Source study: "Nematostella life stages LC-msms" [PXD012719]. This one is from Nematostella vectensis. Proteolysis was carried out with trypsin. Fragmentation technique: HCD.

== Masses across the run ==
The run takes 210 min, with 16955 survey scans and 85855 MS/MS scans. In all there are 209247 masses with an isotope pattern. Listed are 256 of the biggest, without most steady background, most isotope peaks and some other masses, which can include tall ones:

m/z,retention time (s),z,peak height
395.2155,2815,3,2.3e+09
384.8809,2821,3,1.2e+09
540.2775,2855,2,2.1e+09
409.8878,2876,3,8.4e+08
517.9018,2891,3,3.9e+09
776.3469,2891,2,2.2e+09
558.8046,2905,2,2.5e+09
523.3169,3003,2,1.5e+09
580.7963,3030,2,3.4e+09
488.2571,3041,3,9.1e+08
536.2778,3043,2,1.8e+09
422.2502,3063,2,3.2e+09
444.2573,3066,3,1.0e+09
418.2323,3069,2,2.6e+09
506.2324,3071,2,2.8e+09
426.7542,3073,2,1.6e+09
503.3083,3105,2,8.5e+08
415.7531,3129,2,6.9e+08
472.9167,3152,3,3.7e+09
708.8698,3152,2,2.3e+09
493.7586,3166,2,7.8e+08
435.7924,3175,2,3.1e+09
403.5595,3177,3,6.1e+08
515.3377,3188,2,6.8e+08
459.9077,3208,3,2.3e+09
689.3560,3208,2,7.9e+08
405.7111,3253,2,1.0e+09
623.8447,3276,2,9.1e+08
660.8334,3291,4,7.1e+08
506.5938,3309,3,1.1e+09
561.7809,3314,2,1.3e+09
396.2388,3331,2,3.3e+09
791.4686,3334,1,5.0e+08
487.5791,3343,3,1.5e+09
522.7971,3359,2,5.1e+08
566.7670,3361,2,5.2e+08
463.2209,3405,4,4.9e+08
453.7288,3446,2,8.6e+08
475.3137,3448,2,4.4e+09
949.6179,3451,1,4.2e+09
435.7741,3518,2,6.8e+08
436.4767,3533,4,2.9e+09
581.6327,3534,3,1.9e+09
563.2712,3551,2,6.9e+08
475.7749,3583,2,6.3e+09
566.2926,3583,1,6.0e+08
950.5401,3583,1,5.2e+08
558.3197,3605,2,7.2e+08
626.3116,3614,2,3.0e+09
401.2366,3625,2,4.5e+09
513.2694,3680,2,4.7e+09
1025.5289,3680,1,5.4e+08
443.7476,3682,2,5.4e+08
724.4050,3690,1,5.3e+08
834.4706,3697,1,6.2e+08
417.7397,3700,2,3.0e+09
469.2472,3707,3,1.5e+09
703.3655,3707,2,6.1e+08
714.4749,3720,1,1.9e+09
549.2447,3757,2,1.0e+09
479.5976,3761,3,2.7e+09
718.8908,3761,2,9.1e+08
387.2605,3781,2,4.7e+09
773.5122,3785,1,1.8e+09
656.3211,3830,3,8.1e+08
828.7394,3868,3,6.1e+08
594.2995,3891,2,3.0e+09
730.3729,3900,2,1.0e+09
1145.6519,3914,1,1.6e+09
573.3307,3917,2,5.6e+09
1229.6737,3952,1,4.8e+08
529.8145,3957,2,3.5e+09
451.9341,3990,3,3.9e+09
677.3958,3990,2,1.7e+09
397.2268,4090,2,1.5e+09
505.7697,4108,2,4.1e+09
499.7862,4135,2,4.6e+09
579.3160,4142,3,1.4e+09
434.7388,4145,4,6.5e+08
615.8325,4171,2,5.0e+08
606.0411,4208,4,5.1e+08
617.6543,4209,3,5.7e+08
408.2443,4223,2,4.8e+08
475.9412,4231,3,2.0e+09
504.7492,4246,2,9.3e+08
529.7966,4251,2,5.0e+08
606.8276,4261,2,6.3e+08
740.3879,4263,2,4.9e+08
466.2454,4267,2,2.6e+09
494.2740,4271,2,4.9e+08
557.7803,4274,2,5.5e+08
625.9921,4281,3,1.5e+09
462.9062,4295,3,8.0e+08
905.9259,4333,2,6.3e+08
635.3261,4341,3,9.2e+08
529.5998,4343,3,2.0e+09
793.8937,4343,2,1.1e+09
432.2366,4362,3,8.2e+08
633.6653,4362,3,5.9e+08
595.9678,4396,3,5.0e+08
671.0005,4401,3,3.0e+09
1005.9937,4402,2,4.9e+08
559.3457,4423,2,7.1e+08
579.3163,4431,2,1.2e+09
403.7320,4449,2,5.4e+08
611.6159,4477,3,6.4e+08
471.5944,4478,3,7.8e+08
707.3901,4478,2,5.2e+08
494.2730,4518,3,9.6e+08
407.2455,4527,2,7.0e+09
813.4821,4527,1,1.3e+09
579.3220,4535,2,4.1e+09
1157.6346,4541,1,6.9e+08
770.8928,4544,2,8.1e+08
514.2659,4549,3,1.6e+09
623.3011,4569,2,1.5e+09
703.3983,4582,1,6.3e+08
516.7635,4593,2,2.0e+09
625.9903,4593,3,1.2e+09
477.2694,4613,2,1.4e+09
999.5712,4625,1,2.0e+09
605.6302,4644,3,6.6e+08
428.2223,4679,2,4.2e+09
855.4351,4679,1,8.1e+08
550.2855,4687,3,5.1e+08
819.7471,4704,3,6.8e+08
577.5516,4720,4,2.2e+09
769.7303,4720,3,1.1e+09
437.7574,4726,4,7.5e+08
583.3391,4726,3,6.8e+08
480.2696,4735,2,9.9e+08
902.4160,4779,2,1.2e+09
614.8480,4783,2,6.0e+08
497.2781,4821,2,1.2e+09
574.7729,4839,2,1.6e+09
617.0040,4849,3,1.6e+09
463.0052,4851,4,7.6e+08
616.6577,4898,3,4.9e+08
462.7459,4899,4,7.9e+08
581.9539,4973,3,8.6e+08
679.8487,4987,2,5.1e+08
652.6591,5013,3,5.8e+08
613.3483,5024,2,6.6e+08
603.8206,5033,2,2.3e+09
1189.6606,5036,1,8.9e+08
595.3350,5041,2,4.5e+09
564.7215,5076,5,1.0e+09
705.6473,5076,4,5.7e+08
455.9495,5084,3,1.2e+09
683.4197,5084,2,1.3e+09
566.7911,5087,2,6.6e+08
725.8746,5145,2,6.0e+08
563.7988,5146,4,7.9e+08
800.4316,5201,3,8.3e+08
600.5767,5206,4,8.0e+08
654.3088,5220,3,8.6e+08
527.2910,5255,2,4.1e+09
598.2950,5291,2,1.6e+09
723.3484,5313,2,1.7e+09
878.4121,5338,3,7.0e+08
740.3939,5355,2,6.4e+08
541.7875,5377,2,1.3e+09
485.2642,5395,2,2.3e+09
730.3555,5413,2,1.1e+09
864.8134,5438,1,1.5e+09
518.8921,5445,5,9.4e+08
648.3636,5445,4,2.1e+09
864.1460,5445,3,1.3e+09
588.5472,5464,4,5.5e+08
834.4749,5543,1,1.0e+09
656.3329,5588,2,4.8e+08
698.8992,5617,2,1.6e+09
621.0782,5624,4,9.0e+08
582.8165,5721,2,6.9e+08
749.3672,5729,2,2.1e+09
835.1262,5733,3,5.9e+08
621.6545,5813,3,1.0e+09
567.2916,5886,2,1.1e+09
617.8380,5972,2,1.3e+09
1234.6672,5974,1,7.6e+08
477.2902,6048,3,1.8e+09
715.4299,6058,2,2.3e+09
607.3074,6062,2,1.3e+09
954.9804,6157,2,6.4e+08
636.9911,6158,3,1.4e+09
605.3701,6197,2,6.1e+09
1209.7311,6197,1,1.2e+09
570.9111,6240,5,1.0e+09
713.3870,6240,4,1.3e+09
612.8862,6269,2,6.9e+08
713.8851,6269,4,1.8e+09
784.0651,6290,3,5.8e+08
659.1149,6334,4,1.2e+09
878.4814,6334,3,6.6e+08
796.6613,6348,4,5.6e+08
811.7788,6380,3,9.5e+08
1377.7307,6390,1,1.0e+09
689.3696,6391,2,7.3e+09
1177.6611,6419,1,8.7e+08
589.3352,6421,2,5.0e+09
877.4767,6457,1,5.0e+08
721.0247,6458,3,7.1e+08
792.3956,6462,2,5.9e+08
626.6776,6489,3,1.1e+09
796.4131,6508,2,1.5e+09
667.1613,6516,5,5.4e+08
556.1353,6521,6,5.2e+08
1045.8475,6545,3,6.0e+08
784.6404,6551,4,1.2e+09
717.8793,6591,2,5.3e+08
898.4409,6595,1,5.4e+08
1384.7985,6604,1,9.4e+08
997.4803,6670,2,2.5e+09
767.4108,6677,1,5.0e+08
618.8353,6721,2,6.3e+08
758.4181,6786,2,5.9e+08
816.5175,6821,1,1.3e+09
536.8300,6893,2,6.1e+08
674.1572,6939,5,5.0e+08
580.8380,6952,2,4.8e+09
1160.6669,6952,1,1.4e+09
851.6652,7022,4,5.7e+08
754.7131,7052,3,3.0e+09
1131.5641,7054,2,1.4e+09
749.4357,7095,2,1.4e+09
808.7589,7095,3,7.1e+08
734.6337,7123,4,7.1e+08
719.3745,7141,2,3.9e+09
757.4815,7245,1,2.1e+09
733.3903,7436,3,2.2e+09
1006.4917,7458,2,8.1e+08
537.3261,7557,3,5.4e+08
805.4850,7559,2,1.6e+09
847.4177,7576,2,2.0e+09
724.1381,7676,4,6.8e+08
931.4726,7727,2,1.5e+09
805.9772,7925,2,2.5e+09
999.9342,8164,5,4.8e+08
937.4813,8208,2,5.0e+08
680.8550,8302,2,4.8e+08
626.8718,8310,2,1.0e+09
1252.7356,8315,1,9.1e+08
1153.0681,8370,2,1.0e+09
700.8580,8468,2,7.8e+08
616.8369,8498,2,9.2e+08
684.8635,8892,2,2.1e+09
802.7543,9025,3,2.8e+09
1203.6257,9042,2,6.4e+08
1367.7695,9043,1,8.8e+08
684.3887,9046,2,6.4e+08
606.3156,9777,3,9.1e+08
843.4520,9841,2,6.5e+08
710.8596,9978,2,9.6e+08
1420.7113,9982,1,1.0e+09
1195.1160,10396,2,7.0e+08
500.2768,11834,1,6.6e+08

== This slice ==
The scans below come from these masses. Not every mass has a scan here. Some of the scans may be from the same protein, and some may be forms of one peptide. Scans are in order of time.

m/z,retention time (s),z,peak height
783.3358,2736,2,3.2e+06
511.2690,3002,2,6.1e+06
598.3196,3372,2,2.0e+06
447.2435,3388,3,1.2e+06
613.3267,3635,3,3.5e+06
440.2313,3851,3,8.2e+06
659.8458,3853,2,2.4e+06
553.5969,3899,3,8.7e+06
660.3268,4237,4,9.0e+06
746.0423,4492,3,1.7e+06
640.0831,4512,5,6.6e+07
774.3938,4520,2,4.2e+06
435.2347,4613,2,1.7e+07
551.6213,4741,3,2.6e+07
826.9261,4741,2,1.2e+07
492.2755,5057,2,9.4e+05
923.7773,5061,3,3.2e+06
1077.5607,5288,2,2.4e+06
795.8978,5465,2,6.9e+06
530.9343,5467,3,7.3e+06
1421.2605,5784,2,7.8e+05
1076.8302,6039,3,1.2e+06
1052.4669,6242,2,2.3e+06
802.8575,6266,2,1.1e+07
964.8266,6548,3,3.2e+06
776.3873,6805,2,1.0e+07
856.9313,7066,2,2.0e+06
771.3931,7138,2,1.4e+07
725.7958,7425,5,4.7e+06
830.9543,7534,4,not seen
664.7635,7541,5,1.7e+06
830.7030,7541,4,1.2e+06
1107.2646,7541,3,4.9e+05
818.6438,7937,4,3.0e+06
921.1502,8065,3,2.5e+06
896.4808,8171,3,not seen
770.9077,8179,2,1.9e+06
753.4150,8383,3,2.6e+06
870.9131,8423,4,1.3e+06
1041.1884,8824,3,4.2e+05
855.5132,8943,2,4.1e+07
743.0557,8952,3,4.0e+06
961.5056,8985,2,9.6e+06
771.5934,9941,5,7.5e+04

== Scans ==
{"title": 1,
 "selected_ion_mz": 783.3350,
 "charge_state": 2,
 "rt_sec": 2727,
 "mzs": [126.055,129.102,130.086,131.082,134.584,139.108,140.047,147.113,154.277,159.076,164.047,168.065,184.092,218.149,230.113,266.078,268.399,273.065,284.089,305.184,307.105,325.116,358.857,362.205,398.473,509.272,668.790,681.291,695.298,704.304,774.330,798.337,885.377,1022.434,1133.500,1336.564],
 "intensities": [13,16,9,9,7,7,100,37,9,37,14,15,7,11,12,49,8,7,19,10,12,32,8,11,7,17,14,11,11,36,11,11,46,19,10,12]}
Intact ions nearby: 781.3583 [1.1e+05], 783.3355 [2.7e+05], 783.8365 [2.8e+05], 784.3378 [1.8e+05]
Identified fragments: 147.113 y1, 218.149 y2, 305.184 y3, 362.205 y4, 509.272 y5, 798.337 y7, 885.377 y8, 1022.434 y9, 1336.564 y12, 668.790 y12(2+), 704.304 y13(2+), 159.076 b2, 230.113 b3, 681.291 b7, 129.102 y1-H2O, 130.086 y1-NH3, 695.298 y13-H2O(2+), 131.082 a2, 774.330 parent-H2O(2+)
Peptide call: SAAGEQHSC[Carbamidomethyl]EFGSAK (0.99)
From: Phosphate carrier protein, mitochondrial (NEMVEDRAFT_v1g194342, A7SWV8)

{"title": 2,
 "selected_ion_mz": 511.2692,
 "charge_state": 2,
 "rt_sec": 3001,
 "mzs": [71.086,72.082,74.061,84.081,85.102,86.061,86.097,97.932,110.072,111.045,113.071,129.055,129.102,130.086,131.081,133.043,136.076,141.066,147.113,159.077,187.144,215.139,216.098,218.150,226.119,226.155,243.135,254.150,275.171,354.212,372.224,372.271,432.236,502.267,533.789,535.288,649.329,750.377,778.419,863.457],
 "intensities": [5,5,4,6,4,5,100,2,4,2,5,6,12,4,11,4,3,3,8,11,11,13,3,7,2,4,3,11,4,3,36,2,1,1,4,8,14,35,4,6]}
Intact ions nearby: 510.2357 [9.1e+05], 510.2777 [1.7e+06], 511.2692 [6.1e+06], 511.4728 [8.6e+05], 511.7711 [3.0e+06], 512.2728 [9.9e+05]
Identified fragments: 147.113 y1, 218.150 y2, 275.171 y3, 372.224 y4, 535.288 y5, 649.329 y6, 750.377 y7, 863.457 y8, 432.236 y8(2+), 159.077 b2, 129.102 y1-H2O, 130.086 y1-NH3, 354.212 y4-H2O, 141.066 b2-H2O, 254.150 b3-H2O, 131.081 a2, 502.267 parent-H2O(2+), 187.144 int TI-CO, 215.139 int TI, 216.098 int TN, 226.119 int PGA, 74.061 Imm-T, 84.081 Imm-K-NH3, 86.097 Imm-L/I, 136.076 Imm-Y
Peptide call: GTITNYPGAK (0.99)
From: Glutamate dehydrogenase (NEMVEDRAFT_v1g243194, A7S6F3)

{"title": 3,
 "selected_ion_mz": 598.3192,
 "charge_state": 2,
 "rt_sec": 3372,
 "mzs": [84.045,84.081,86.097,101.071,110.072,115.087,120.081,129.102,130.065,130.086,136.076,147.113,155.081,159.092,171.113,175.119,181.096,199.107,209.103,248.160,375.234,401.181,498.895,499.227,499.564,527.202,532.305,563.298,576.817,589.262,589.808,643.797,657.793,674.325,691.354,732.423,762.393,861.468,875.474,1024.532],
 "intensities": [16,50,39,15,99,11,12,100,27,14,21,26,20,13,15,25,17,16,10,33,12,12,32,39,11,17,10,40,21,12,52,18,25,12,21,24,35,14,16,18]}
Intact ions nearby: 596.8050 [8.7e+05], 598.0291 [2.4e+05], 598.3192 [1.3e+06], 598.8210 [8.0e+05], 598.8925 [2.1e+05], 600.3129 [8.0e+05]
Identified fragments: none
Peptide call: no confident match

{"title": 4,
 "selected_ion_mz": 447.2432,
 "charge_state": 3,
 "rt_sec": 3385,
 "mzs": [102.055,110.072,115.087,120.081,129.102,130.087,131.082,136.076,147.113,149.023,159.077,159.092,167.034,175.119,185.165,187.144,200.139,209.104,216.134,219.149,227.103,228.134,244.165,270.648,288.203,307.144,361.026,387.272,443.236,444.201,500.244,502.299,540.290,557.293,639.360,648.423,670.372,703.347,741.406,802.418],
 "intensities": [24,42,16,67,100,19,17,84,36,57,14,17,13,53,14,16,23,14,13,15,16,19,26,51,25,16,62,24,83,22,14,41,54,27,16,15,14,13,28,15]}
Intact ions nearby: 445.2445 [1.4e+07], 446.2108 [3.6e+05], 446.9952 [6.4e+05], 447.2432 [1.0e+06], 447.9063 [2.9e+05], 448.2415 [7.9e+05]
Identified fragments: 147.113 y1, 307.144 y2, 444.201 y3, 557.293 y4, 670.372 y5, 741.406 y6, 159.077 b2, 500.244 b5, 129.102 y1-H2O, 130.087 y1-NH3, 131.082 a2, 110.072 Imm-H
Peptide call: ASNLNVAIIHC[Carbamidomethyl]K (0.99)
From: Phosphatidylinositol 3,4,5-trisphosphate 3-phosphatase and dual-specificity protein phosphatase PTEN (NEMVEDRAFT_v1g131389, A7STQ6)

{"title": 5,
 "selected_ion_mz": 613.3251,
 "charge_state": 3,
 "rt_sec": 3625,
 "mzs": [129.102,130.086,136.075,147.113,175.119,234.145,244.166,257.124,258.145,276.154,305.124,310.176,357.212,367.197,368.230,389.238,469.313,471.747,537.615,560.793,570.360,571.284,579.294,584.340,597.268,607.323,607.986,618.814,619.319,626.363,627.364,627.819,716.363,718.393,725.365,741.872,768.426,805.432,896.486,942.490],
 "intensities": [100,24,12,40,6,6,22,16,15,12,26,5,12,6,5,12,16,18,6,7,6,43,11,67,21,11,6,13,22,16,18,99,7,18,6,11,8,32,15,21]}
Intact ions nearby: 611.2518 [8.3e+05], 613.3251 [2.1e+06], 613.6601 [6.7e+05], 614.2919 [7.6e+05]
Identified fragments: 147.113 y1, 276.154 y2, 389.238 y3, 619.319 y5, 718.393 y6, 805.432 y7, 942.490 y8, 471.747 y8(2+), 579.294 y10(2+), 627.819 y11(2+), 741.872 y13(2+), 537.615 y14(3+), 469.313 b5, 584.340 b6, 768.426 b8, 896.486 b9, 560.793 b11(2+), 725.365 b14(2+), 129.102 y1-H2O, 130.086 y1-NH3, 258.145 y2-H2O, 618.814 y11-H2O(2+), 716.363 b14-H2O(2+), 607.323 parent-H2O(3+), 357.212 int KID
Peptide call: GGIKIDPSQHSVTELEK (0.99)
From: Glutamate dehydrogenase (NEMVEDRAFT_v1g243194, A7S6F3)

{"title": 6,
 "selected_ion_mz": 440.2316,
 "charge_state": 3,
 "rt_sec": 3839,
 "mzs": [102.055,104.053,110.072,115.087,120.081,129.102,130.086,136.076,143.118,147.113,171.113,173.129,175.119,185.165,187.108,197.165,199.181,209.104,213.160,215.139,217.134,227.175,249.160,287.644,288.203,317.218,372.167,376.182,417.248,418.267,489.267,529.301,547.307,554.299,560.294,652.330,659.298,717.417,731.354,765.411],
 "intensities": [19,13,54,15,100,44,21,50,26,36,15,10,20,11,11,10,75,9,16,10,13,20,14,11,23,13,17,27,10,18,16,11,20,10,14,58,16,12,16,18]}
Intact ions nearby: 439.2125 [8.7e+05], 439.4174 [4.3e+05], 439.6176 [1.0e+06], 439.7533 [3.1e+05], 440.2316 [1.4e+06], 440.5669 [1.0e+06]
Identified fragments: 147.113 y1, 317.218 y3, 418.267 y4, 547.307 y5, 717.417 y7, 372.167 b3, 659.298 b6, 129.102 y1-H2O, 130.086 y1-NH3, 529.301 y5-H2O, 102.055 Imm-E, 104.053 Imm-M, 110.072 Imm-H, 136.076 Imm-Y
Peptide call: YAHMVGLETGLK (0.99)
From: Glutamate dehydrogenase (NEMVEDRAFT_v1g243194, A7S6F3)

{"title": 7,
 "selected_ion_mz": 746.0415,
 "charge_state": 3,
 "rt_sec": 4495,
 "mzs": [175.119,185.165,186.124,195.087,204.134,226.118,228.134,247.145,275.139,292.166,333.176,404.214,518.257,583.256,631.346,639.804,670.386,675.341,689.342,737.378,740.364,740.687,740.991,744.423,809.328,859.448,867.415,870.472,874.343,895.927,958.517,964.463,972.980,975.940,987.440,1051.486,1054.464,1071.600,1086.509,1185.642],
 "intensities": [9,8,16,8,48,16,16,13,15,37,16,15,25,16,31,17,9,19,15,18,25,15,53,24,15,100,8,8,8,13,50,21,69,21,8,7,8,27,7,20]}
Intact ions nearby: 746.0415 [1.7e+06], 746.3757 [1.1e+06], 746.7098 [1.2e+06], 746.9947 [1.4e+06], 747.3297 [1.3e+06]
Identified fragments: 204.134 y2, 333.176 y3, 404.214 y4, 518.257 y5, 631.346 y6, 744.423 y7, 859.448 y8, 958.517 y9, 1071.600 y10, 1185.642 y11, 972.980 y18(2+), 292.166 b2, 809.328 b7, 1051.486 b9, 583.256 b10(2+), 639.804 b11(2+), 689.342 b12(2+), 186.124 y2-H2O, 964.463 y18-NH3(2+), 275.139 b2-NH3, 740.364 parent-NH3(3+), 228.134 int NL
Peptide call: YKGSEEDNKNLVDILNAEGK (0.99)
From: Aromatic-L-amino-acid decarboxylase (NEMVEDRAFT_v1g204120, A7RYR9)

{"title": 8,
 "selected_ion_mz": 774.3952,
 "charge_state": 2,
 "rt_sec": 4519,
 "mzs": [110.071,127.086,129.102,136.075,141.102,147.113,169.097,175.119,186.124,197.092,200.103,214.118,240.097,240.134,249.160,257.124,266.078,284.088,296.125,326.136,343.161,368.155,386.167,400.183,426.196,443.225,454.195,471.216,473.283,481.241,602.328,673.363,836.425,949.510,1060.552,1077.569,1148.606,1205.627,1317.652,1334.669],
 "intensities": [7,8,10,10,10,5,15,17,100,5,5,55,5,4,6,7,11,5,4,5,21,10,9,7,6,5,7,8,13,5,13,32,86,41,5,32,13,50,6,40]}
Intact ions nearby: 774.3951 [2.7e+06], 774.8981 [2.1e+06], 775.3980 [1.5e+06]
Identified fragments: 175.119 y1, 473.283 y4, 602.328 y5, 673.363 y6, 836.425 y7, 949.510 y8, 1077.569 y9, 1148.606 y10, 1205.627 y11, 1334.669 y12, 214.118 b2, 343.161 b3, 400.183 b4, 471.216 b5, 1317.652 y12-NH3, 197.092 b2-NH3, 326.136 b3-NH3, 454.195 b5-NH3, 186.124 a2, 443.225 a5, 200.103 int AQ, 257.124 int GAQ, 386.167 int EGAQ, 136.075 Imm-Y
Peptide call: NVEGAQIYAENAIR (0.99)
From: Charged multivesicular body protein 1a (NEMVEDRAFT_v1g173335, A7SQW1)

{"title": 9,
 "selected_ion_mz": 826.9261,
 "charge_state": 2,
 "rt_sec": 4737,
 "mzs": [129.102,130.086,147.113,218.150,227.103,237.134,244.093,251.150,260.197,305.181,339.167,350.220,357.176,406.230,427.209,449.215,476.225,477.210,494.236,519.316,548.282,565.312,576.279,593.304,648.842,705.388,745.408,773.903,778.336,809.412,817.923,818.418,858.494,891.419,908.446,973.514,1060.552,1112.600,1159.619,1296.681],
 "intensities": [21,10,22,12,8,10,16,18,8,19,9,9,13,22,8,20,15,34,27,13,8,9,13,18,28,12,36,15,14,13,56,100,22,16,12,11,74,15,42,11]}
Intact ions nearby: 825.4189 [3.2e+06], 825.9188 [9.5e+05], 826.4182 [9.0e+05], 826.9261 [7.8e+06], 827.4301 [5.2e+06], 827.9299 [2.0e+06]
Identified fragments: 147.113 y1, 218.150 y2, 305.181 y3, 406.230 y4, 519.316 y5, 745.408 y7, 858.494 y8, 973.514 y9, 1060.552 y10, 1159.619 y11, 1296.681 y12, 648.842 y12(2+), 705.388 y13(2+), 244.093 b2, 357.176 b3, 494.236 b4, 593.304 b5, 908.446 b8, 129.102 y1-H2O, 130.086 y1-NH3, 339.167 b3-H2O, 476.225 b4-H2O, 477.210 b4-NH3, 576.279 b5-NH3, 778.336 b7-NH3, 891.419 b8-NH3, 565.312 a5, 817.923 parent-H2O(2+), 818.418 parent-NH3(2+), 227.103 int PE, 237.134 int HV, 251.150 int LH, 350.220 int LHV
Peptide call: QDLHVSDLPELTSAK (0.99)
From: Electron transfer flavoprotein subunit alpha (NEMVEDRAFT_v1g181047, A7RR94)

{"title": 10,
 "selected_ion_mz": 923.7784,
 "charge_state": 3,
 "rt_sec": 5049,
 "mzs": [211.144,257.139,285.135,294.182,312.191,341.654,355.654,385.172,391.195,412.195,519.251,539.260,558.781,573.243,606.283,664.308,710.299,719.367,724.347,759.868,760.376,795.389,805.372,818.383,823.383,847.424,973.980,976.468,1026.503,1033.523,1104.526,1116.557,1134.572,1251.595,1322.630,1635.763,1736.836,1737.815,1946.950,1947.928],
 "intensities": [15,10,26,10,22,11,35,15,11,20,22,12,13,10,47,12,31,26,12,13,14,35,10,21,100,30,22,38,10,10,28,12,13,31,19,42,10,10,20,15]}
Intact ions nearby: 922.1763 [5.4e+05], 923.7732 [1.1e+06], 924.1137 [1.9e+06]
Identified fragments: 391.195 y3, 519.251 y5, 606.283 y6, 719.367 y7, 847.424 y8, 976.468 y9, 1104.526 y10, 1251.595 y11, 1322.630 y12, 1635.763 y15, 818.383 y15(2+), 1946.950 y18, 973.980 y18(2+), 285.135 b2, 573.243 b6, 710.299 b7, 355.654 b7(2+), 823.383 b8, 412.195 b8(2+), 1033.523 b10, 1134.572 b11, 724.347 b14(2+), 759.868 b15(2+), 805.372 b8-H2O, 1116.557 b11-H2O, 558.781 b11-H2O(2+), 257.139 a2, 795.389 a8, 211.144 int IP, 294.182 int PIT-H2O, 312.191 int PIT, 385.172 int PSEA, 760.376 b15(2+) isotope
Peptide call: HFGGSSHIPITPSEAFQEQISGASER (0.99)
From: Glutamate dehydrogenase (NEMVEDRAFT_v1g243194, A7S6F3)

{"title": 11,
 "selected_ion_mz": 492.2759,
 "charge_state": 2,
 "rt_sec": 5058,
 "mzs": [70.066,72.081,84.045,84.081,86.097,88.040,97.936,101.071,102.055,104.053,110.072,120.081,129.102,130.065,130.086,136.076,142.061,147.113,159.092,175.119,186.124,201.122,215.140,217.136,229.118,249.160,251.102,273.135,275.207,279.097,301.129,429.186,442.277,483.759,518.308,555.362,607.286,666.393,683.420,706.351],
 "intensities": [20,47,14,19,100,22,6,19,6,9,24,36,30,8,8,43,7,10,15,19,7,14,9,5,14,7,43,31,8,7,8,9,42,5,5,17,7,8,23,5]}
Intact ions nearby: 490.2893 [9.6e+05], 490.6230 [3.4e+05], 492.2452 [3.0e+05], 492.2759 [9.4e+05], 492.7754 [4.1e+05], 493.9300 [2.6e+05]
Identified fragments: 175.119 y1, 442.277 y4, 555.362 y5, 683.420 y6, 301.129 b2, 429.186 b3, 666.393 y6-NH3, 273.135 a2, 483.759 parent-NH3(2+), 70.066 Imm-P, 84.045 Imm-Q-NH3, 86.097 Imm-L/I, 101.071 Imm-Q, 159.092 Imm-W
Peptide call: NWQIPLGR (0.95)
From: Aromatic-L-amino-acid decarboxylase (NEMVEDRAFT_v1g204120, A7RYR9)

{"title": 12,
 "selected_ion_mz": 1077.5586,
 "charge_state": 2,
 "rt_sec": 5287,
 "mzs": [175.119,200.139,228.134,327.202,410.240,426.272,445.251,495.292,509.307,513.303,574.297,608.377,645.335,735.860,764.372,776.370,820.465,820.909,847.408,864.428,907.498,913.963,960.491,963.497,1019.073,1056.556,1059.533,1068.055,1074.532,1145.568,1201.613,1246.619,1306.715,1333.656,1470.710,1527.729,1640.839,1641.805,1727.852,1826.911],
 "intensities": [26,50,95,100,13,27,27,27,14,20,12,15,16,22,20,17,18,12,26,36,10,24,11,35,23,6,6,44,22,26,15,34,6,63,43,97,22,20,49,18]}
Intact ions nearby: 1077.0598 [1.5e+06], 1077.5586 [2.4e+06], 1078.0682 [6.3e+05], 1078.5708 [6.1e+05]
Identified fragments: 175.119 y1, 445.251 y4, 574.297 y5, 645.335 y6, 776.370 y7, 847.408 y8, 960.491 y9, 1074.532 y10, 1145.568 y11, 1246.619 y12, 1333.656 y13, 1470.710 y14, 735.860 y14(2+), 1527.729 y15, 764.372 y15(2+), 820.909 y16(2+), 1727.852 y17, 864.428 y17(2+), 1826.911 y18, 913.963 y18(2+), 963.497 y19(2+), 228.134 b2, 327.202 b3, 426.272 b4, 513.303 b5, 820.465 b8, 907.498 b9, 1306.715 b13, 495.292 b5-H2O, 608.377 b6-H2O, 200.139 a2, 1068.055 parent-H2O(2+)
Peptide call: NIVVSIGHSTANLAMAEQAAR via the M+1 peak (0.99)
From: N-acetylglucosamine-6-phosphate deacetylase (NEMVEDRAFT_v1g168601, A7SBC9)

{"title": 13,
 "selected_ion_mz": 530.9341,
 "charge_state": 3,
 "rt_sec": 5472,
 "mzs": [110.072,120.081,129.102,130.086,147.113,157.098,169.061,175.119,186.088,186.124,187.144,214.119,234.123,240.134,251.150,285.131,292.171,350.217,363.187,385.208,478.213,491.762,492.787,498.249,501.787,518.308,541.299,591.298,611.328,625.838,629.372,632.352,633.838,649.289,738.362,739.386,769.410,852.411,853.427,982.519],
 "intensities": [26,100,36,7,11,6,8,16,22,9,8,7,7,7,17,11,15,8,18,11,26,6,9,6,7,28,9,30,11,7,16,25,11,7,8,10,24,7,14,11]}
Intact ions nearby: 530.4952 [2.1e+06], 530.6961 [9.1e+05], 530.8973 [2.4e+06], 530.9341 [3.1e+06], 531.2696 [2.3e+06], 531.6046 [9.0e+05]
Identified fragments: 147.113 y1, 363.187 y3, 478.213 y4, 591.298 y5, 738.362 y6, 852.411 y7, 157.098 b2, 498.249 b5, 611.328 b6, 739.386 b7, 853.427 b8, 130.086 y1-NH3, 129.102 a2, 285.131 int FH, 110.072 Imm-H, 120.081 Imm-F
Peptide call: GVFHGIQNFLDSEK (0.99)
From: Glutamate dehydrogenase (NEMVEDRAFT_v1g243194, A7S6F3)

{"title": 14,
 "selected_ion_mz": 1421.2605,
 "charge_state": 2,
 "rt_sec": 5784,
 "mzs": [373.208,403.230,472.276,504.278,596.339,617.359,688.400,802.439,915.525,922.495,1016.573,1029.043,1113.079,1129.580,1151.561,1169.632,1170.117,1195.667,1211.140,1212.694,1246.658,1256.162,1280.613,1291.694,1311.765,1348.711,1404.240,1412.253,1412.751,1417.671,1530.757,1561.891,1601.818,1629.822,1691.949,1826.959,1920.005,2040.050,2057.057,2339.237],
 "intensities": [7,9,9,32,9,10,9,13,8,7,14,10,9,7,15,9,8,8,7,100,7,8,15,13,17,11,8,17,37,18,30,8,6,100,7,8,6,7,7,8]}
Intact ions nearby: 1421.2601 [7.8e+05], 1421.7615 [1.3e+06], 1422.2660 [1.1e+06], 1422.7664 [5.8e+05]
Identified fragments: 403.230 y4, 504.278 y5, 617.359 y6, 688.400 y7, 802.439 y8, 915.525 y9, 1016.573 y10, 1212.694 y12, 1311.765 y13, 1561.891 y15, 1920.005 y18, 2057.057 y19, 1029.043 y19(2+), 1291.694 y24(2+), 373.208 b4, 472.276 b5, 922.495 b9, 1151.561 b11, 1280.613 b12, 1417.671 b13, 1530.757 b14, 1629.822 b15, 2040.050 b19, 1113.079 b21(2+), 1169.632 b22(2+), 1195.667 y12-NH3, 1211.140 b23-H2O(2+), 1246.658 b24-H2O(2+), 1601.818 a15, 1412.253 parent-H2O(2+), 1412.751 parent-NH3(2+), 596.339 int PVTLNA
Peptide call: ASTLVIAEHNDEHLVPVTLNAITAANK (0.99)
From: Electron transfer flavoprotein subunit alpha (NEMVEDRAFT_v1g181047, A7RR94)

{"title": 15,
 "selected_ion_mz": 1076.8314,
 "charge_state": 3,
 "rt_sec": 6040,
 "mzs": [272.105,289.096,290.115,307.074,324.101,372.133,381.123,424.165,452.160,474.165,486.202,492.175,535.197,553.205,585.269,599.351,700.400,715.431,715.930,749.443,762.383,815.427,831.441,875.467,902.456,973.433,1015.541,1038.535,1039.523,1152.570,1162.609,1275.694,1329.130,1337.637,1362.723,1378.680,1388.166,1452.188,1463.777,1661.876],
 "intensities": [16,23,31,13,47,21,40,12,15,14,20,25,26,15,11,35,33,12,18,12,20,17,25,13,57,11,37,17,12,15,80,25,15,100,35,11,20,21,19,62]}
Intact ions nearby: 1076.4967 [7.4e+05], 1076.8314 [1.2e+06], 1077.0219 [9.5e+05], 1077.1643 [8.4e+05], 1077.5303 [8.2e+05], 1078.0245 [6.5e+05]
Identified fragments: 762.383 y6, 875.467 y7, 1038.535 y8, 1152.570 y19(2+), 1337.637 y22(2+), 1388.166 y23(2+), 1452.188 y25(2+), 324.101 b2, 381.123 b3, 452.160 b4, 553.205 b5, 1329.130 y22-NH3(2+), 535.197 b5-H2O, 424.165 a4, 289.096 int C[Carbamidomethyl]GA, 486.202 int PC[Carbamidomethyl]LD, 585.269 int PC[Carbamidomethyl]LDV
Peptide call: YC[Carbamidomethyl]GATPC[Carbamidomethyl]LDVYNTTTDKDIYINQEMIK via the M+2 peak (0.90)
From: Tudor domain-containing protein (NEMVEDRAFT_v1g214512, A7SMF2)

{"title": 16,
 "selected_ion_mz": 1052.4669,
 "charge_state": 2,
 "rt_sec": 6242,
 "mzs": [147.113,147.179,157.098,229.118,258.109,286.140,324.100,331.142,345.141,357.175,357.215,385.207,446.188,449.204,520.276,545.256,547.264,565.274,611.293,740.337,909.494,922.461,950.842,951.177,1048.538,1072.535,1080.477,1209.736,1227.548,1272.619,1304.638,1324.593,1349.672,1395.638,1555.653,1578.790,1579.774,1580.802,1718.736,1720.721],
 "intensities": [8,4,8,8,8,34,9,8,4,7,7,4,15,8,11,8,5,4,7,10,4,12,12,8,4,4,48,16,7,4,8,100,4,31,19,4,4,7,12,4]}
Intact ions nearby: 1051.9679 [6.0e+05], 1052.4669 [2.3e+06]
Identified fragments: 611.293 y4, 740.337 y5, 1080.477 y8, 1227.548 y9, 1324.593 y10, 1395.638 y11, 1555.653 y12, 1718.736 y13, 157.098 b2, 286.140 b3, 385.207 b4, 357.215 a4, 229.118 int EV, 324.100 int YC[Carbamidomethyl], 449.204 int GEVY
Peptide call: VGEVYC[Carbamidomethyl]APFPQDESWYR via the M+1 peak (0.99)
From: Tudor domain-containing protein (NEMVEDRAFT_v1g214512, A7SMF2)

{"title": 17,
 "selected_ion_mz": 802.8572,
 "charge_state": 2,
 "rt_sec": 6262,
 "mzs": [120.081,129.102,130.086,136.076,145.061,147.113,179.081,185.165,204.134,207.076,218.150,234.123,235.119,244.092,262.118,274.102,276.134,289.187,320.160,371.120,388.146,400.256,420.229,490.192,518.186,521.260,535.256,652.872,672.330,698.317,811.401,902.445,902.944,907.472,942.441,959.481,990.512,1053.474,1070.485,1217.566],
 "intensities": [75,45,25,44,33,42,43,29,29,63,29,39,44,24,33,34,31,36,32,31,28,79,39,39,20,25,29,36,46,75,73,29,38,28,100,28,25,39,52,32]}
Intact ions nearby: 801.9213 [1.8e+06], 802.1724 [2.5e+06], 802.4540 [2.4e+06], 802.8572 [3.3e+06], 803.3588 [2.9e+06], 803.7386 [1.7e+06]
Identified fragments: 147.113 y1, 218.150 y2, 289.187 y3, 420.229 y4, 535.256 y5, 698.317 y6, 811.401 y7, 942.441 y8, 1217.566 y10, 145.061 b2, 274.102 b3, 388.146 b4, 129.102 y1-H2O, 130.086 y1-NH3, 1053.474 y9-NH3, 371.120 b4-NH3, 518.186 b5-NH3, 234.123 int NF-CO, 244.092 int EN, 262.118 int NF, 276.134 int FQ, 120.081 Imm-F, 136.076 Imm-Y
Peptide call: SGENFQMLYDMAAK (0.99)
From: Electron transfer flavoprotein subunit alpha (NEMVEDRAFT_v1g181047, A7RR94)

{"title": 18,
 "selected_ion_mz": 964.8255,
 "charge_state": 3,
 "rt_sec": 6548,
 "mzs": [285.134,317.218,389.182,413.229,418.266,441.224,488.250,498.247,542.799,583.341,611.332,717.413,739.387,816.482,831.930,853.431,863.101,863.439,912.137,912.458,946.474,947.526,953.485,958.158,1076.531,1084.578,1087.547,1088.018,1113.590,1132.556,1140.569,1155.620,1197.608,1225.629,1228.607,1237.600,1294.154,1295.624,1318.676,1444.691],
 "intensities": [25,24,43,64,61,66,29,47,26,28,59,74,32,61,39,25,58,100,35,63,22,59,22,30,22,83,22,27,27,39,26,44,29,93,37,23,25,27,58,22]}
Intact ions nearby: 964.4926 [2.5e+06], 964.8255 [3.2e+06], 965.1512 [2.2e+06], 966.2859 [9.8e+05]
Identified fragments: 317.218 y3, 418.266 y4, 717.413 y7, 816.482 y8, 947.526 y9, 1084.578 y10, 542.799 y10(2+), 1155.620 y11, 1318.676 y12, 831.930 y15(2+), 1076.531 y19(2+), 1140.569 y20(2+), 1225.629 y22(2+), 1294.154 y23(2+), 863.101 y23(3+), 441.224 b4, 498.247 b5, 611.332 b6, 739.387 b7, 853.431 b8, 1113.590 b10, 1228.607 b11, 1444.691 b13, 413.229 a4, 958.158 parent-H2O(3+), 285.134 int FH, 863.439 y23(3+) isotope
Peptide call: GVFHGIQNFLDSEKYAHMVGLETGLK via the M+2 peak (0.99)
From: Glutamate dehydrogenase (NEMVEDRAFT_v1g243194, A7S6F3)

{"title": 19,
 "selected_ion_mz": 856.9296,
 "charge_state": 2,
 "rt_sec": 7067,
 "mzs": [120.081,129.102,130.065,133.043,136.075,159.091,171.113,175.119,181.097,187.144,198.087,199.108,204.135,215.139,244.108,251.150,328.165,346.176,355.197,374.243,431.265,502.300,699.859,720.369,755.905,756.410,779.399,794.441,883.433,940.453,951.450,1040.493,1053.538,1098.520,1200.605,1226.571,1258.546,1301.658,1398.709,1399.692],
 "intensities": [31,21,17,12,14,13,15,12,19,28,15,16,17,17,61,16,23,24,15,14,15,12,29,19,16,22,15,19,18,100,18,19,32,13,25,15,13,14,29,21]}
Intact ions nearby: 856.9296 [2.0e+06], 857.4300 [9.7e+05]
Identified fragments: 204.135 y2, 374.243 y4, 502.300 y5, 720.369 y7, 883.433 y8, 940.453 y9, 1053.538 y10, 1200.605 y11, 1301.658 y12, 1398.709 y13, 699.859 y13(2+), 244.108 b2, 129.102 y1-H2O, 171.113 int IG, 181.097 int PT-H2O, 199.108 int PT, 328.165 int PTF-H2O, 346.176 int PTF, 120.081 Imm-F, 136.075 Imm-Y, 159.091 Imm-W
Peptide call: GWAPTFIGYSMQGLGK (0.99)
From: Phosphate carrier protein, mitochondrial (NEMVEDRAFT_v1g194342, A7SWV8)

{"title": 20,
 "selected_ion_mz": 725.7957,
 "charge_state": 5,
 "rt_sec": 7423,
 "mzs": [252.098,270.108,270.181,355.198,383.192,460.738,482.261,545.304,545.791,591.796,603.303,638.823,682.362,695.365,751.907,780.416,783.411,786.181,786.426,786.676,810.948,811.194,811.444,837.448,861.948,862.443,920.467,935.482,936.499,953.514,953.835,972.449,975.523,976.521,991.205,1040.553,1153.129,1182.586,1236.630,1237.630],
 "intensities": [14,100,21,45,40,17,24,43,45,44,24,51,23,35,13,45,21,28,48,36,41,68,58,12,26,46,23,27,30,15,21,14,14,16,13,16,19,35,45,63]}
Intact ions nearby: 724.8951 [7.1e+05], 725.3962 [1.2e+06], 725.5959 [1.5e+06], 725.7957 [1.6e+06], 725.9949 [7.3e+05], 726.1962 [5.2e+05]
Identified fragments: 545.304 y5, 682.362 y6, 783.411 y7, 920.467 y8, 460.738 y8(2+), 545.791 y10(2+), 638.823 y12(2+), 695.365 y13(2+), 751.907 y14(2+), 780.416 y15(2+), 861.948 y16(2+), 935.482 y17(2+), 1040.553 y19(2+), 1153.129 y21(2+), 991.205 y27(3+), 270.108 b3, 383.192 b4, 482.261 b5, 252.098 b3-H2O, 355.198 a4, 270.181 int GIV, 862.443 y16(2+) isotope
Peptide call: DPGIVGLLTSDHIPKPIFYGLIADGIHTHPTATR via the M+2 peak (0.99)
From: N-acetylglucosamine-6-phosphate deacetylase (NEMVEDRAFT_v1g168601, A7SBC9)

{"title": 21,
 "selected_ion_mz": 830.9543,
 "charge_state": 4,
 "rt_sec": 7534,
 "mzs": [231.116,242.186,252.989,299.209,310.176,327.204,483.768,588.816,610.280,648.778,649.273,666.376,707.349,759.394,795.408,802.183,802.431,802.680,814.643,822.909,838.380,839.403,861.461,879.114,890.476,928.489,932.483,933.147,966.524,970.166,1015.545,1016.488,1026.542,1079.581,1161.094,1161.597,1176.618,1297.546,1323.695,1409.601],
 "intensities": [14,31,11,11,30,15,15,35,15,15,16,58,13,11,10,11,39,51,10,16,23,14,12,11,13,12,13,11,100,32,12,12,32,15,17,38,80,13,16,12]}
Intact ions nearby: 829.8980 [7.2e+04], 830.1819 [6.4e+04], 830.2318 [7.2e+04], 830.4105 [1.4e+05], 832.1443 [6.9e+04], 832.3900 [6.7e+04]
Identified fragments: 310.176 y2, 610.280 y5, 838.380 y7, 1079.581 y9, 1176.618 y10, 588.816 y10(2+), 1323.695 y11, 861.461 y15(2+), 1161.094 y20(2+), 1026.542 y27(3+), 802.183 y28(4+), 242.186 b2, 299.209 b3, 890.476 b16-H2O(2+), 802.431 y28(4+) isotope, 802.680 y28(4+) 2nd isotope, 1161.597 y20(2+) isotope
Peptide call: IKGILDVMKPC[Carbamidomethyl]QDVLSVVFPIKLDNGEYK via the M+2 peak (0.90)
From: Glutamate dehydrogenase (NEMVEDRAFT_v1g243194, A7S6F3)

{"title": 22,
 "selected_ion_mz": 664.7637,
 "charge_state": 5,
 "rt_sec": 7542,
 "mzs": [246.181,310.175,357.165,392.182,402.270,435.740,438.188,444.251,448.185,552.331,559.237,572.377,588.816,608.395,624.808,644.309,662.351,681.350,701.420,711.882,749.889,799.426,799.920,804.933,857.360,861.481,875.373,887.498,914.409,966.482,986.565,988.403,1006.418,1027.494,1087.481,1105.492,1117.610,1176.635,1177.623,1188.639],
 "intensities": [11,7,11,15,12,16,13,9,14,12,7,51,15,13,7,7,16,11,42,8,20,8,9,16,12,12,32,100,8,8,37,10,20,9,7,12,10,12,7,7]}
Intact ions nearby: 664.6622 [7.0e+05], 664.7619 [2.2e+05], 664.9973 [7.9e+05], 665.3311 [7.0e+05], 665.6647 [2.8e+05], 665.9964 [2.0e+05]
Identified fragments: 310.175 y2, 966.482 y8, 1176.635 y10, 588.816 y10(2+), 662.351 y11(2+), 711.882 y12(2+), 804.933 y14(2+), 861.481 y15(2+), 749.889 b13(2+), 799.426 b14(2+)
Peptide call: IKGILDVMKPC[Carbamidomethyl]QDVLSVVFPIKLDNGEYK via the M+1 peak (0.90)
From: Glutamate dehydrogenase (NEMVEDRAFT_v1g243194, A7S6F3)

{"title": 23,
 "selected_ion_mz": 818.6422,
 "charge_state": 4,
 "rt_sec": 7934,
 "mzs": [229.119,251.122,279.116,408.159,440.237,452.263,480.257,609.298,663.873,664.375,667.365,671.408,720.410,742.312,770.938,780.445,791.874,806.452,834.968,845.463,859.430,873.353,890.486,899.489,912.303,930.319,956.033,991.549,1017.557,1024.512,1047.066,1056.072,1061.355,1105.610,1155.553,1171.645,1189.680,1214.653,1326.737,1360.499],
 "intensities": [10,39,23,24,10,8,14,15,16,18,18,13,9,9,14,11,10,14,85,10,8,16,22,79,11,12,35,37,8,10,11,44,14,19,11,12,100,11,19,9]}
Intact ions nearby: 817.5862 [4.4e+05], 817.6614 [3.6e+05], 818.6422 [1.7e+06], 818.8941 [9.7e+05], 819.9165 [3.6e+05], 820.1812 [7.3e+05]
Identified fragments: 440.237 y3, 667.365 y5, 780.445 y6, 1189.680 y10, 1326.737 y11, 663.873 y11(2+), 720.410 y12(2+), 770.938 y13(2+), 806.452 y14(2+), 834.968 y15(2+), 899.489 y16(2+), 956.033 y17(2+), 991.549 y18(2+), 1056.072 y19(2+), 1105.610 y20(2+), 279.116 b2, 408.159 b3, 930.319 b8, 1061.355 b9, 1360.499 b12, 890.486 y16-H2O(2+), 1047.066 y19-H2O(2+), 912.303 b8-H2O, 251.122 a2, 229.119 int VE, 664.375 y11(2+) isotope
Peptide call: FMEMSGC[Carbamidomethyl]SMVEAIEGATLHPAQLLNIQHR via the M+1 peak (0.99)
From: N-acetylglucosamine-6-phosphate deacetylase (NEMVEDRAFT_v1g168601, A7SBC9)

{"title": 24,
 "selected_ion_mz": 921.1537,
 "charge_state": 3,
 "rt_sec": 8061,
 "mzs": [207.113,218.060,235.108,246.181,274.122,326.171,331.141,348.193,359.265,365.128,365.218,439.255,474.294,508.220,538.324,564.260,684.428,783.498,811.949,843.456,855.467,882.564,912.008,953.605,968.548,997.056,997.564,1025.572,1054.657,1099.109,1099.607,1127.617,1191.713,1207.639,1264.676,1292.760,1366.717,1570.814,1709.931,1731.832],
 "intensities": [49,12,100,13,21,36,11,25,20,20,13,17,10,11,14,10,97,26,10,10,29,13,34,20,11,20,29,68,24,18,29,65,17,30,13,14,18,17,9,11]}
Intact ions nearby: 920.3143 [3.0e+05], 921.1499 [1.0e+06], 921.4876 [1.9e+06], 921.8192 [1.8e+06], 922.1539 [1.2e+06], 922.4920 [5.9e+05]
Identified fragments: 246.181 y2, 359.265 y3, 474.294 y4, 684.428 y6, 783.498 y7, 882.564 y8, 953.605 y9, 1054.657 y10, 1191.713 y11, 1292.760 y12, 811.949 y15(2+), 1709.931 y16, 855.467 y16(2+), 912.008 y17(2+), 968.548 y18(2+), 997.056 y19(2+), 1025.572 y20(2+), 1099.109 y21(2+), 1127.617 y22(2+), 1207.639 y23(2+), 235.108 b2, 348.193 b3, 508.220 b4, 207.113 a2, 218.060 int C[Carbamidomethyl]G, 274.122 int LC[Carbamidomethyl], 326.171 int PLD, 331.141 int LC[Carbamidomethyl]G, 365.128 int C[Carbamidomethyl]GF, 439.255 int PLDL, 538.324 int PLDLV, 997.564 y19(2+) isotope, 1099.607 y21(2+) isotope
Peptide call: YALC[Carbamidomethyl]GFGGILSC[Carbamidomethyl]GLTHTAVVPLDLVK (0.99)
From: Phosphate carrier protein, mitochondrial (NEMVEDRAFT_v1g194342, A7SWV8)

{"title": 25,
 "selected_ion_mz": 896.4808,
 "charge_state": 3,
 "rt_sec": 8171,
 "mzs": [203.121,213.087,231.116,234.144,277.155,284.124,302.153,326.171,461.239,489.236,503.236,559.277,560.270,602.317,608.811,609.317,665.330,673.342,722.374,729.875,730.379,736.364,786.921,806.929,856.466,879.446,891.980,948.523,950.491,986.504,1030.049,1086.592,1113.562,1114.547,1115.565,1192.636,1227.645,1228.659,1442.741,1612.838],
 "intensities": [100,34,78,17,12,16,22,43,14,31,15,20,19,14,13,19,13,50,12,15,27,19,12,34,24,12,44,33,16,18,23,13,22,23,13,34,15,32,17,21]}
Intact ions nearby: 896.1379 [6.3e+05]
Identified fragments: 234.144 y2, 665.330 y6, 736.364 y7, 986.504 y9, 1227.645 y11, 1442.741 y14, 1612.838 y16, 806.929 y16(2+), 856.466 y17(2+), 891.980 y18(2+), 948.523 y19(2+), 1030.049 y20(2+), 1086.592 y21(2+), 1192.636 y23(2+), 231.116 b2, 302.153 b3, 203.121 a2, 213.087 int PD, 277.155 int LY, 284.124 int APD, 326.171 int PDL, 489.236 int PDLY, 602.317 int PDLYI, 1228.659 y11 isotope
Peptide call: MVAPDLYIAVGISGAIQHLAGMKDSK via the M+2 peak (0.99)
From: Electron transfer flavoprotein subunit alpha (NEMVEDRAFT_v1g181047, A7RR94)

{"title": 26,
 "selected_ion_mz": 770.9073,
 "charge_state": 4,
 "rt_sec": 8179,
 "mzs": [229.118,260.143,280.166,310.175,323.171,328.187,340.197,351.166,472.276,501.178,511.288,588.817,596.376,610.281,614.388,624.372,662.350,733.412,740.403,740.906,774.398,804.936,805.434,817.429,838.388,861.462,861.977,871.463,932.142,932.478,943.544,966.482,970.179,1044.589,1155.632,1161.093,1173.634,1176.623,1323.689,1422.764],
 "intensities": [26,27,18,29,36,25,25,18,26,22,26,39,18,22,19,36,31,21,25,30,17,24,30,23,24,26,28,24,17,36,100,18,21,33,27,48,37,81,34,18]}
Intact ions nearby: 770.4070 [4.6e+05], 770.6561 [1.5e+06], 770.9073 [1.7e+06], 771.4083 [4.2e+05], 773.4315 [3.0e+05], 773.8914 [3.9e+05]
Identified fragments: 310.175 y2, 610.281 y5, 838.388 y7, 966.482 y8, 1176.623 y10, 588.817 y10(2+), 1323.689 y11, 662.350 y11(2+), 1422.764 y12, 804.936 y14(2+), 1161.093 y20(2+), 774.398 y20(3+), 932.142 y24(3+), 740.403 b7-NH3, 328.187 int LDV, 501.178 int PC[Carbamidomethyl]QD, 805.434 y14(2+) isotope, 932.478 y24(3+) isotope
Peptide call: GILDVMKPC[Carbamidomethyl]QDVLSVVFPIKLDNGEYK via the M+3 peak (0.90)
From: Glutamate dehydrogenase (NEMVEDRAFT_v1g243194, A7S6F3)

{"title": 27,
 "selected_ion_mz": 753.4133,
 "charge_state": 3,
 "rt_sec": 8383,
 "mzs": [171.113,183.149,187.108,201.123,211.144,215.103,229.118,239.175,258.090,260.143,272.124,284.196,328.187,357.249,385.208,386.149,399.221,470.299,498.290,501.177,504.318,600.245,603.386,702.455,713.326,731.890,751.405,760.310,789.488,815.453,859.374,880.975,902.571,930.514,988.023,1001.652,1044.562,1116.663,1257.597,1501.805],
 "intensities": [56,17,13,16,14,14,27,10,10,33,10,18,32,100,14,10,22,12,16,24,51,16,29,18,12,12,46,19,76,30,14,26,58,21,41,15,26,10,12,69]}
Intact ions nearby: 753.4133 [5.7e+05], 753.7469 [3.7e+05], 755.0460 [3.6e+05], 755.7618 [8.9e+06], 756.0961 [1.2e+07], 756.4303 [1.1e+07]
Identified fragments: 357.249 y3, 504.318 y4, 603.386 y5, 702.455 y6, 789.488 y7, 902.571 y8, 1116.663 y10, 1501.805 y13, 751.405 y13(2+), 815.453 y14(2+), 880.975 y15(2+), 930.514 y16(2+), 988.023 y17(2+), 1044.562 y18(2+), 171.113 b2, 284.196 b3, 399.221 b4, 498.290 b5, 1257.597 b11, 470.299 a5, 183.149 int PI-CO, 187.108 int SV, 201.123 int LS, 211.144 int PI, 215.103 int DV, 229.118 int LD, 258.090 int PC[Carbamidomethyl], 260.143 int MK, 328.187 int LDV, 386.149 int PC[Carbamidomethyl]Q, 501.177 int PC[Carbamidomethyl]QD, 600.245 int PC[Carbamidomethyl]QDV, 713.326 int PC[Carbamidomethyl]QDVL
Peptide call: GILDVMKPC[Carbamidomethyl]QDVLSVVFPIK (0.99)
From: Glutamate dehydrogenase (NEMVEDRAFT_v1g243194, A7S6F3)

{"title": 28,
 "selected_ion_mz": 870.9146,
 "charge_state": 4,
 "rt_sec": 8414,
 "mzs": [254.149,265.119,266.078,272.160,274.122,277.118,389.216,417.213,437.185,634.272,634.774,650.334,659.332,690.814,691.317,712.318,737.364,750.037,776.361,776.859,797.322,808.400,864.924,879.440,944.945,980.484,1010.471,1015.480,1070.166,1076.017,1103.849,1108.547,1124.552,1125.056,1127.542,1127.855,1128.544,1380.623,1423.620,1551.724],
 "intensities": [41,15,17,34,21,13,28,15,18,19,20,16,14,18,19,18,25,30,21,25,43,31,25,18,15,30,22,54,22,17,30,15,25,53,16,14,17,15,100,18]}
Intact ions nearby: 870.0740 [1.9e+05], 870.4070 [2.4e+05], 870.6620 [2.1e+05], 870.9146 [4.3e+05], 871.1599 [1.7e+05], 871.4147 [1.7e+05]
Identified fragments: 1423.620 y11, 712.318 y11(2+), 1551.724 y12, 776.361 y12(2+), 1076.017 y17(2+), 1124.552 y18(2+), 750.037 y18(3+), 1015.480 y25(3+), 272.160 b3, 944.945 y15-H2O(2+), 254.149 b3-H2O, 417.213 b4-H2O, 776.859 y12(2+) isotope, 1125.056 y18(2+) isotope
Peptide call: VATYPFDDHNAPPFELIKPFC[Carbamidomethyl]DDVDEWLK via the M+2 peak (0.55)
From: Phosphatidylinositol 3,4,5-trisphosphate 3-phosphatase and dual-specificity protein phosphatase PTEN (NEMVEDRAFT_v1g131389, A7STQ6), if the peptide is right

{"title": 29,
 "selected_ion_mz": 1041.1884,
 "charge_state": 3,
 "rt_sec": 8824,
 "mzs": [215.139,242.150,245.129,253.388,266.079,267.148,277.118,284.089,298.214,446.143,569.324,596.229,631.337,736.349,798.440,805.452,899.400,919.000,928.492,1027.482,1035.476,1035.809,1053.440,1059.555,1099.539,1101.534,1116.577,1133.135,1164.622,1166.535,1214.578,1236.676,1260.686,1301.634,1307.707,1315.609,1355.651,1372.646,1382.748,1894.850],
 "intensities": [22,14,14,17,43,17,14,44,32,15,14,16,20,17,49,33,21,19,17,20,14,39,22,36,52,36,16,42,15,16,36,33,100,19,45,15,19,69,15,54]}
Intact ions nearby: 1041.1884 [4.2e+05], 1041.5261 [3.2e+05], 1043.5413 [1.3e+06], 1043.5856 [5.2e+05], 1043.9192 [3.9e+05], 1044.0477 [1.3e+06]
Identified fragments: 899.400 y7, 1214.578 y10, 1372.646 y12, 798.440 b8
Peptide call: ADKEAGLIPFFLC[Carbamidomethyl]ATLGTTTLC[Carbamidomethyl]SYDNLK via the M+2 peak (0.60)
From: Aromatic-L-amino-acid decarboxylase (NEMVEDRAFT_v1g204120, A7RYR9), if the peptide is right

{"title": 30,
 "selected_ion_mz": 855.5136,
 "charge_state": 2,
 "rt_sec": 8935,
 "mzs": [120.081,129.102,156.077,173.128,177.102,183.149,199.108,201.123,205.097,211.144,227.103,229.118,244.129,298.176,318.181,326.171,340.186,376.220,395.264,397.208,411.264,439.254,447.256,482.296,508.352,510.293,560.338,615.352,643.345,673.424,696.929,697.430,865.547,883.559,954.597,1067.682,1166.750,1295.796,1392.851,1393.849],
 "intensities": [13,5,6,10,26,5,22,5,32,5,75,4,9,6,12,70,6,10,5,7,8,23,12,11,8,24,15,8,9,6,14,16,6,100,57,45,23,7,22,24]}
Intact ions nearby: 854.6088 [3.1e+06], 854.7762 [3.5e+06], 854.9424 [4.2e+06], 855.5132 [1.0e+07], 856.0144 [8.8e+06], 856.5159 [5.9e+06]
Identified fragments: 376.220 y3, 447.256 y4, 560.338 y5, 673.424 y6, 883.559 y8, 954.597 y9, 1067.682 y10, 1166.750 y11, 1295.796 y12, 1392.851 y13, 696.929 y13(2+), 205.097 b2, 318.181 b3, 643.345 b6, 129.102 y1-H2O, 865.547 y8-H2O, 177.102 a2, 615.352 a6, 183.149 int LP-CO, 199.108 int PE-CO, 201.123 int EV-CO, 211.144 int LP, 227.103 int PE, 229.118 int EV, 326.171 int PEV, 340.186 int LPE, 395.264 int LAPL, 439.254 int LPEV, 508.352 int PLILA, 510.293 int PEVLA, 120.081 Imm-F, 697.430 y13(2+) isotope, 1393.849 y13 isotope
Peptide call: GFLPEVLAPLILATQK (0.99)
From: Electron transfer flavoprotein subunit alpha (NEMVEDRAFT_v1g181047, A7RR94)

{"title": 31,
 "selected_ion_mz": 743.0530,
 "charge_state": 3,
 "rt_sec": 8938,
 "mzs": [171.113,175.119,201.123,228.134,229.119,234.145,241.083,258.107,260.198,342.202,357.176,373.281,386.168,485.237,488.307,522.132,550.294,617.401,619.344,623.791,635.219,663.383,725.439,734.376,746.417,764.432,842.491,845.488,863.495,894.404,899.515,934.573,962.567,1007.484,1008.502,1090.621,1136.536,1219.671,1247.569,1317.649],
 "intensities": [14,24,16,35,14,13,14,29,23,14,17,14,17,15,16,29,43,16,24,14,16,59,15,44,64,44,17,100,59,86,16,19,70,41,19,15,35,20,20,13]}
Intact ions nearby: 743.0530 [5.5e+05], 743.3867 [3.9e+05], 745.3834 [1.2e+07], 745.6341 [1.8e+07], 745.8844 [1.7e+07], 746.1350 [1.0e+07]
Identified fragments: none
Peptide call: no reliable match

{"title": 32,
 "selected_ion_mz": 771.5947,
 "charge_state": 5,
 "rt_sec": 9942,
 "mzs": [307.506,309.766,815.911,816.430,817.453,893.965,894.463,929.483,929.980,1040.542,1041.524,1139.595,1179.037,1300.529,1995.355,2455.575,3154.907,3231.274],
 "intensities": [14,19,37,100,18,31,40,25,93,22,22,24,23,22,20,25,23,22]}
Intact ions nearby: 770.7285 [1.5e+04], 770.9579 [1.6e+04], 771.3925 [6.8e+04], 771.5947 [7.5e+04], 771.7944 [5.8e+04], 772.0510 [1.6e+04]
Identified fragments: 1040.542 y10, 1139.595 y11, 815.911 y15(2+), 893.965 y17(2+), 929.483 y18(2+), 894.463 y17(2+) isotope, 929.980 y18(2+) isotope
Peptide call: SEC[Carbamidomethyl]TKPEQLVVTFAAGYIAGVFC[Carbamidomethyl]AIVSHPADTVVSK via the M+2 peak (0.60)
From: Phosphate carrier protein, mitochondrial (NEMVEDRAFT_v1g194342, A7SWV8), if the peptide is right

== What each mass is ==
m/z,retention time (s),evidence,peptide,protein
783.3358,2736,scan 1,SAAGEQHSC[Carbamidomethyl]EFGSAK,"Phosphate carrier protein, mitochondrial (A7SWV8)"
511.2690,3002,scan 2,GTITNYPGAK,Glutamate dehydrogenase (A7S6F3)
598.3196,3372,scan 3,unknown,-
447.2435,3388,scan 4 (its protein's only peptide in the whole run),ASNLNVAIIHC[Carbamidomethyl]K,"Phosphatidylinositol 3,4,5-trisphosphate 3-phosphatase and dual-specificity protein phosphatase PTEN (A7STQ6) (rests on one peptide)"
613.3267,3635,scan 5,GGIKIDPSQHSVTELEK,Glutamate dehydrogenase (A7S6F3)
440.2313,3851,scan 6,YAHMVGLETGLK,Glutamate dehydrogenase (A7S6F3)
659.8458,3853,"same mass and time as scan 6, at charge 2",YAHMVGLETGLK,Glutamate dehydrogenase (A7S6F3)
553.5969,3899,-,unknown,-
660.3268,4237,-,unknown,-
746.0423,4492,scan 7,YKGSEEDNKNLVDILNAEGK,Aromatic-L-amino-acid decarboxylase (A7RYR9)
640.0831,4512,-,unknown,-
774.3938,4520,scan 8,NVEGAQIYAENAIR,Charged multivesicular body protein 1a (A7SQW1)
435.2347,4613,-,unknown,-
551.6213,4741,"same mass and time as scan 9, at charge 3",QDLHVSDLPELTSAK,Electron transfer flavoprotein subunit alpha (A7RR94)
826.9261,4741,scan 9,QDLHVSDLPELTSAK,Electron transfer flavoprotein subunit alpha (A7RR94)
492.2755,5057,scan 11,NWQIPLGR,Aromatic-L-amino-acid decarboxylase (A7RYR9)
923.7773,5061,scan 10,HFGGSSHIPITPSEAFQEQISGASER,Glutamate dehydrogenase (A7S6F3)
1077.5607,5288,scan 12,NIVVSIGHSTANLAMAEQAAR via the M+1 peak,N-acetylglucosamine-6-phosphate deacetylase (A7SBC9)
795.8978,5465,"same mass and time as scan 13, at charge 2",GVFHGIQNFLDSEK,Glutamate dehydrogenase (A7S6F3)
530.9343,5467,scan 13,GVFHGIQNFLDSEK,Glutamate dehydrogenase (A7S6F3)
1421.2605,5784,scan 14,ASTLVIAEHNDEHLVPVTLNAITAANK,Electron transfer flavoprotein subunit alpha (A7RR94)
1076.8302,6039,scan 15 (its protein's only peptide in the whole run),YC[Carbamidomethyl]GATPC[Carbamidomethyl]LDVYNTTTDKDIYINQEMIK via the M+2 peak,Tudor domain-containing protein (A7SMF2) (rests on one peptide)
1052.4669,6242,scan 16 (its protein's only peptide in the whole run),VGEVYC[Carbamidomethyl]APFPQDESWYR via the M+1 peak,Tudor domain-containing protein (A7SMF2) (rests on one peptide)
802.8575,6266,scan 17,SGENFQMLYDMAAK,Electron transfer flavoprotein subunit alpha (A7RR94)
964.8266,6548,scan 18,GVFHGIQNFLDSEKYAHMVGLETGLK via the M+2 peak,Glutamate dehydrogenase (A7S6F3)
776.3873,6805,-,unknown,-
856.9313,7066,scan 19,GWAPTFIGYSMQGLGK,"Phosphate carrier protein, mitochondrial (A7SWV8)"
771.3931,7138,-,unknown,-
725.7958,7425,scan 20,DPGIVGLLTSDHIPKPIFYGLIADGIHTHPTATR via the M+2 peak,N-acetylglucosamine-6-phosphate deacetylase (A7SBC9)
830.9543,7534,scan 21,IKGILDVMKPC[Carbamidomethyl]QDVLSVVFPIKLDNGEYK via the M+2 peak,Glutamate dehydrogenase (A7S6F3)
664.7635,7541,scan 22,IKGILDVMKPC[Carbamidomethyl]QDVLSVVFPIKLDNGEYK via the M+1 peak,Glutamate dehydrogenase (A7S6F3)
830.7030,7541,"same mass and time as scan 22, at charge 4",IKGILDVMKPC[Carbamidomethyl]QDVLSVVFPIKLDNGEYK via the M+1 peak,Glutamate dehydrogenase (A7S6F3)
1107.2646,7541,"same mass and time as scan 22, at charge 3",IKGILDVMKPC[Carbamidomethyl]QDVLSVVFPIKLDNGEYK via the M+1 peak,Glutamate dehydrogenase (A7S6F3)
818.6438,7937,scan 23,FMEMSGC[Carbamidomethyl]SMVEAIEGATLHPAQLLNIQHR via the M+1 peak,N-acetylglucosamine-6-phosphate deacetylase (A7SBC9)
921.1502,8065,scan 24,YALC[Carbamidomethyl]GFGGILSC[Carbamidomethyl]GLTHTAVVPLDLVK,"Phosphate carrier protein, mitochondrial (A7SWV8)"
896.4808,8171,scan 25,MVAPDLYIAVGISGAIQHLAGMKDSK via the M+2 peak,Electron transfer flavoprotein subunit alpha (A7RR94)
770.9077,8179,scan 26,GILDVMKPC[Carbamidomethyl]QDVLSVVFPIKLDNGEYK via the M+3 peak,Glutamate dehydrogenase (A7S6F3)
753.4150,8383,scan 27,GILDVMKPC[Carbamidomethyl]QDVLSVVFPIK,Glutamate dehydrogenase (A7S6F3)
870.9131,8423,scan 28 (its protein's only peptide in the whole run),VATYPFDDHNAPPFELIKPFC[Carbamidomethyl]DDVDEWLK via the M+2 peak (uncertain),"Phosphatidylinositol 3,4,5-trisphosphate 3-phosphatase and dual-specificity protein phosphatase PTEN (A7STQ6), if the peptide is right (rests on one peptide)"
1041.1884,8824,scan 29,ADKEAGLIPFFLC[Carbamidomethyl]ATLGTTTLC[Carbamidomethyl]SYDNLK via the M+2 peak (uncertain),"Aromatic-L-amino-acid decarboxylase (A7RYR9), if the peptide is right"
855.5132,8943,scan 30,GFLPEVLAPLILATQK,Electron transfer flavoprotein subunit alpha (A7RR94)
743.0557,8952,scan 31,unknown,-
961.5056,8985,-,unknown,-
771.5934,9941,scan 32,SEC[Carbamidomethyl]TKPEQLVVTFAAGYIAGVFC[Carbamidomethyl]AIVSHPADTVVSK via the M+2 peak (uncertain),"Phosphate carrier protein, mitochondrial (A7SWV8), if the peptide is right"

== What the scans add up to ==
- Scans 1, 19 and 24: 3 peptides of Phosphate carrier protein, mitochondrial (NEMVEDRAFT_v1g194342, A7SWV8). These scans cover residues 39-53, 55-80 and 112-127 of its 355 residues. Scan 32 may belong here too.
- Scans 2, 5, 6, 10, 13, 18, 21, 22, 26 and 27: 9 peptides of Glutamate dehydrogenase (NEMVEDRAFT_v1g243194, A7S6F3). These scans cover residues 85-113, 167-183, 258-283, 339-348 and 460-485 of its 540 residues.
- Scans 7 and 11: 2 peptides of Aromatic-L-amino-acid decarboxylase (NEMVEDRAFT_v1g204120, A7RYR9). These scans cover residues 351-358 and 416-435 of its 455 residues. Scan 29 may belong here too.
- Scans 9, 14, 17, 25 and 30: 5 peptides of Electron transfer flavoprotein subunit alpha (NEMVEDRAFT_v1g181047, A7RR94). These scans cover residues 27-53, 93-108, 210-224, 235-248 and 277-302 of its 338 residues.
- Scans 12, 20 and 23: 3 peptides of N-acetylglucosamine-6-phosphate deacetylase (NEMVEDRAFT_v1g168601, A7SBC9). These scans cover residues 196-216, 236-269 and 332-360 of its 417 residues.
- Scans 15 and 16: 2 peptides of Tudor domain-containing protein (NEMVEDRAFT_v1g214512, A7SMF2). These scans cover residues 318-334 and 420-446 of its 945 residues.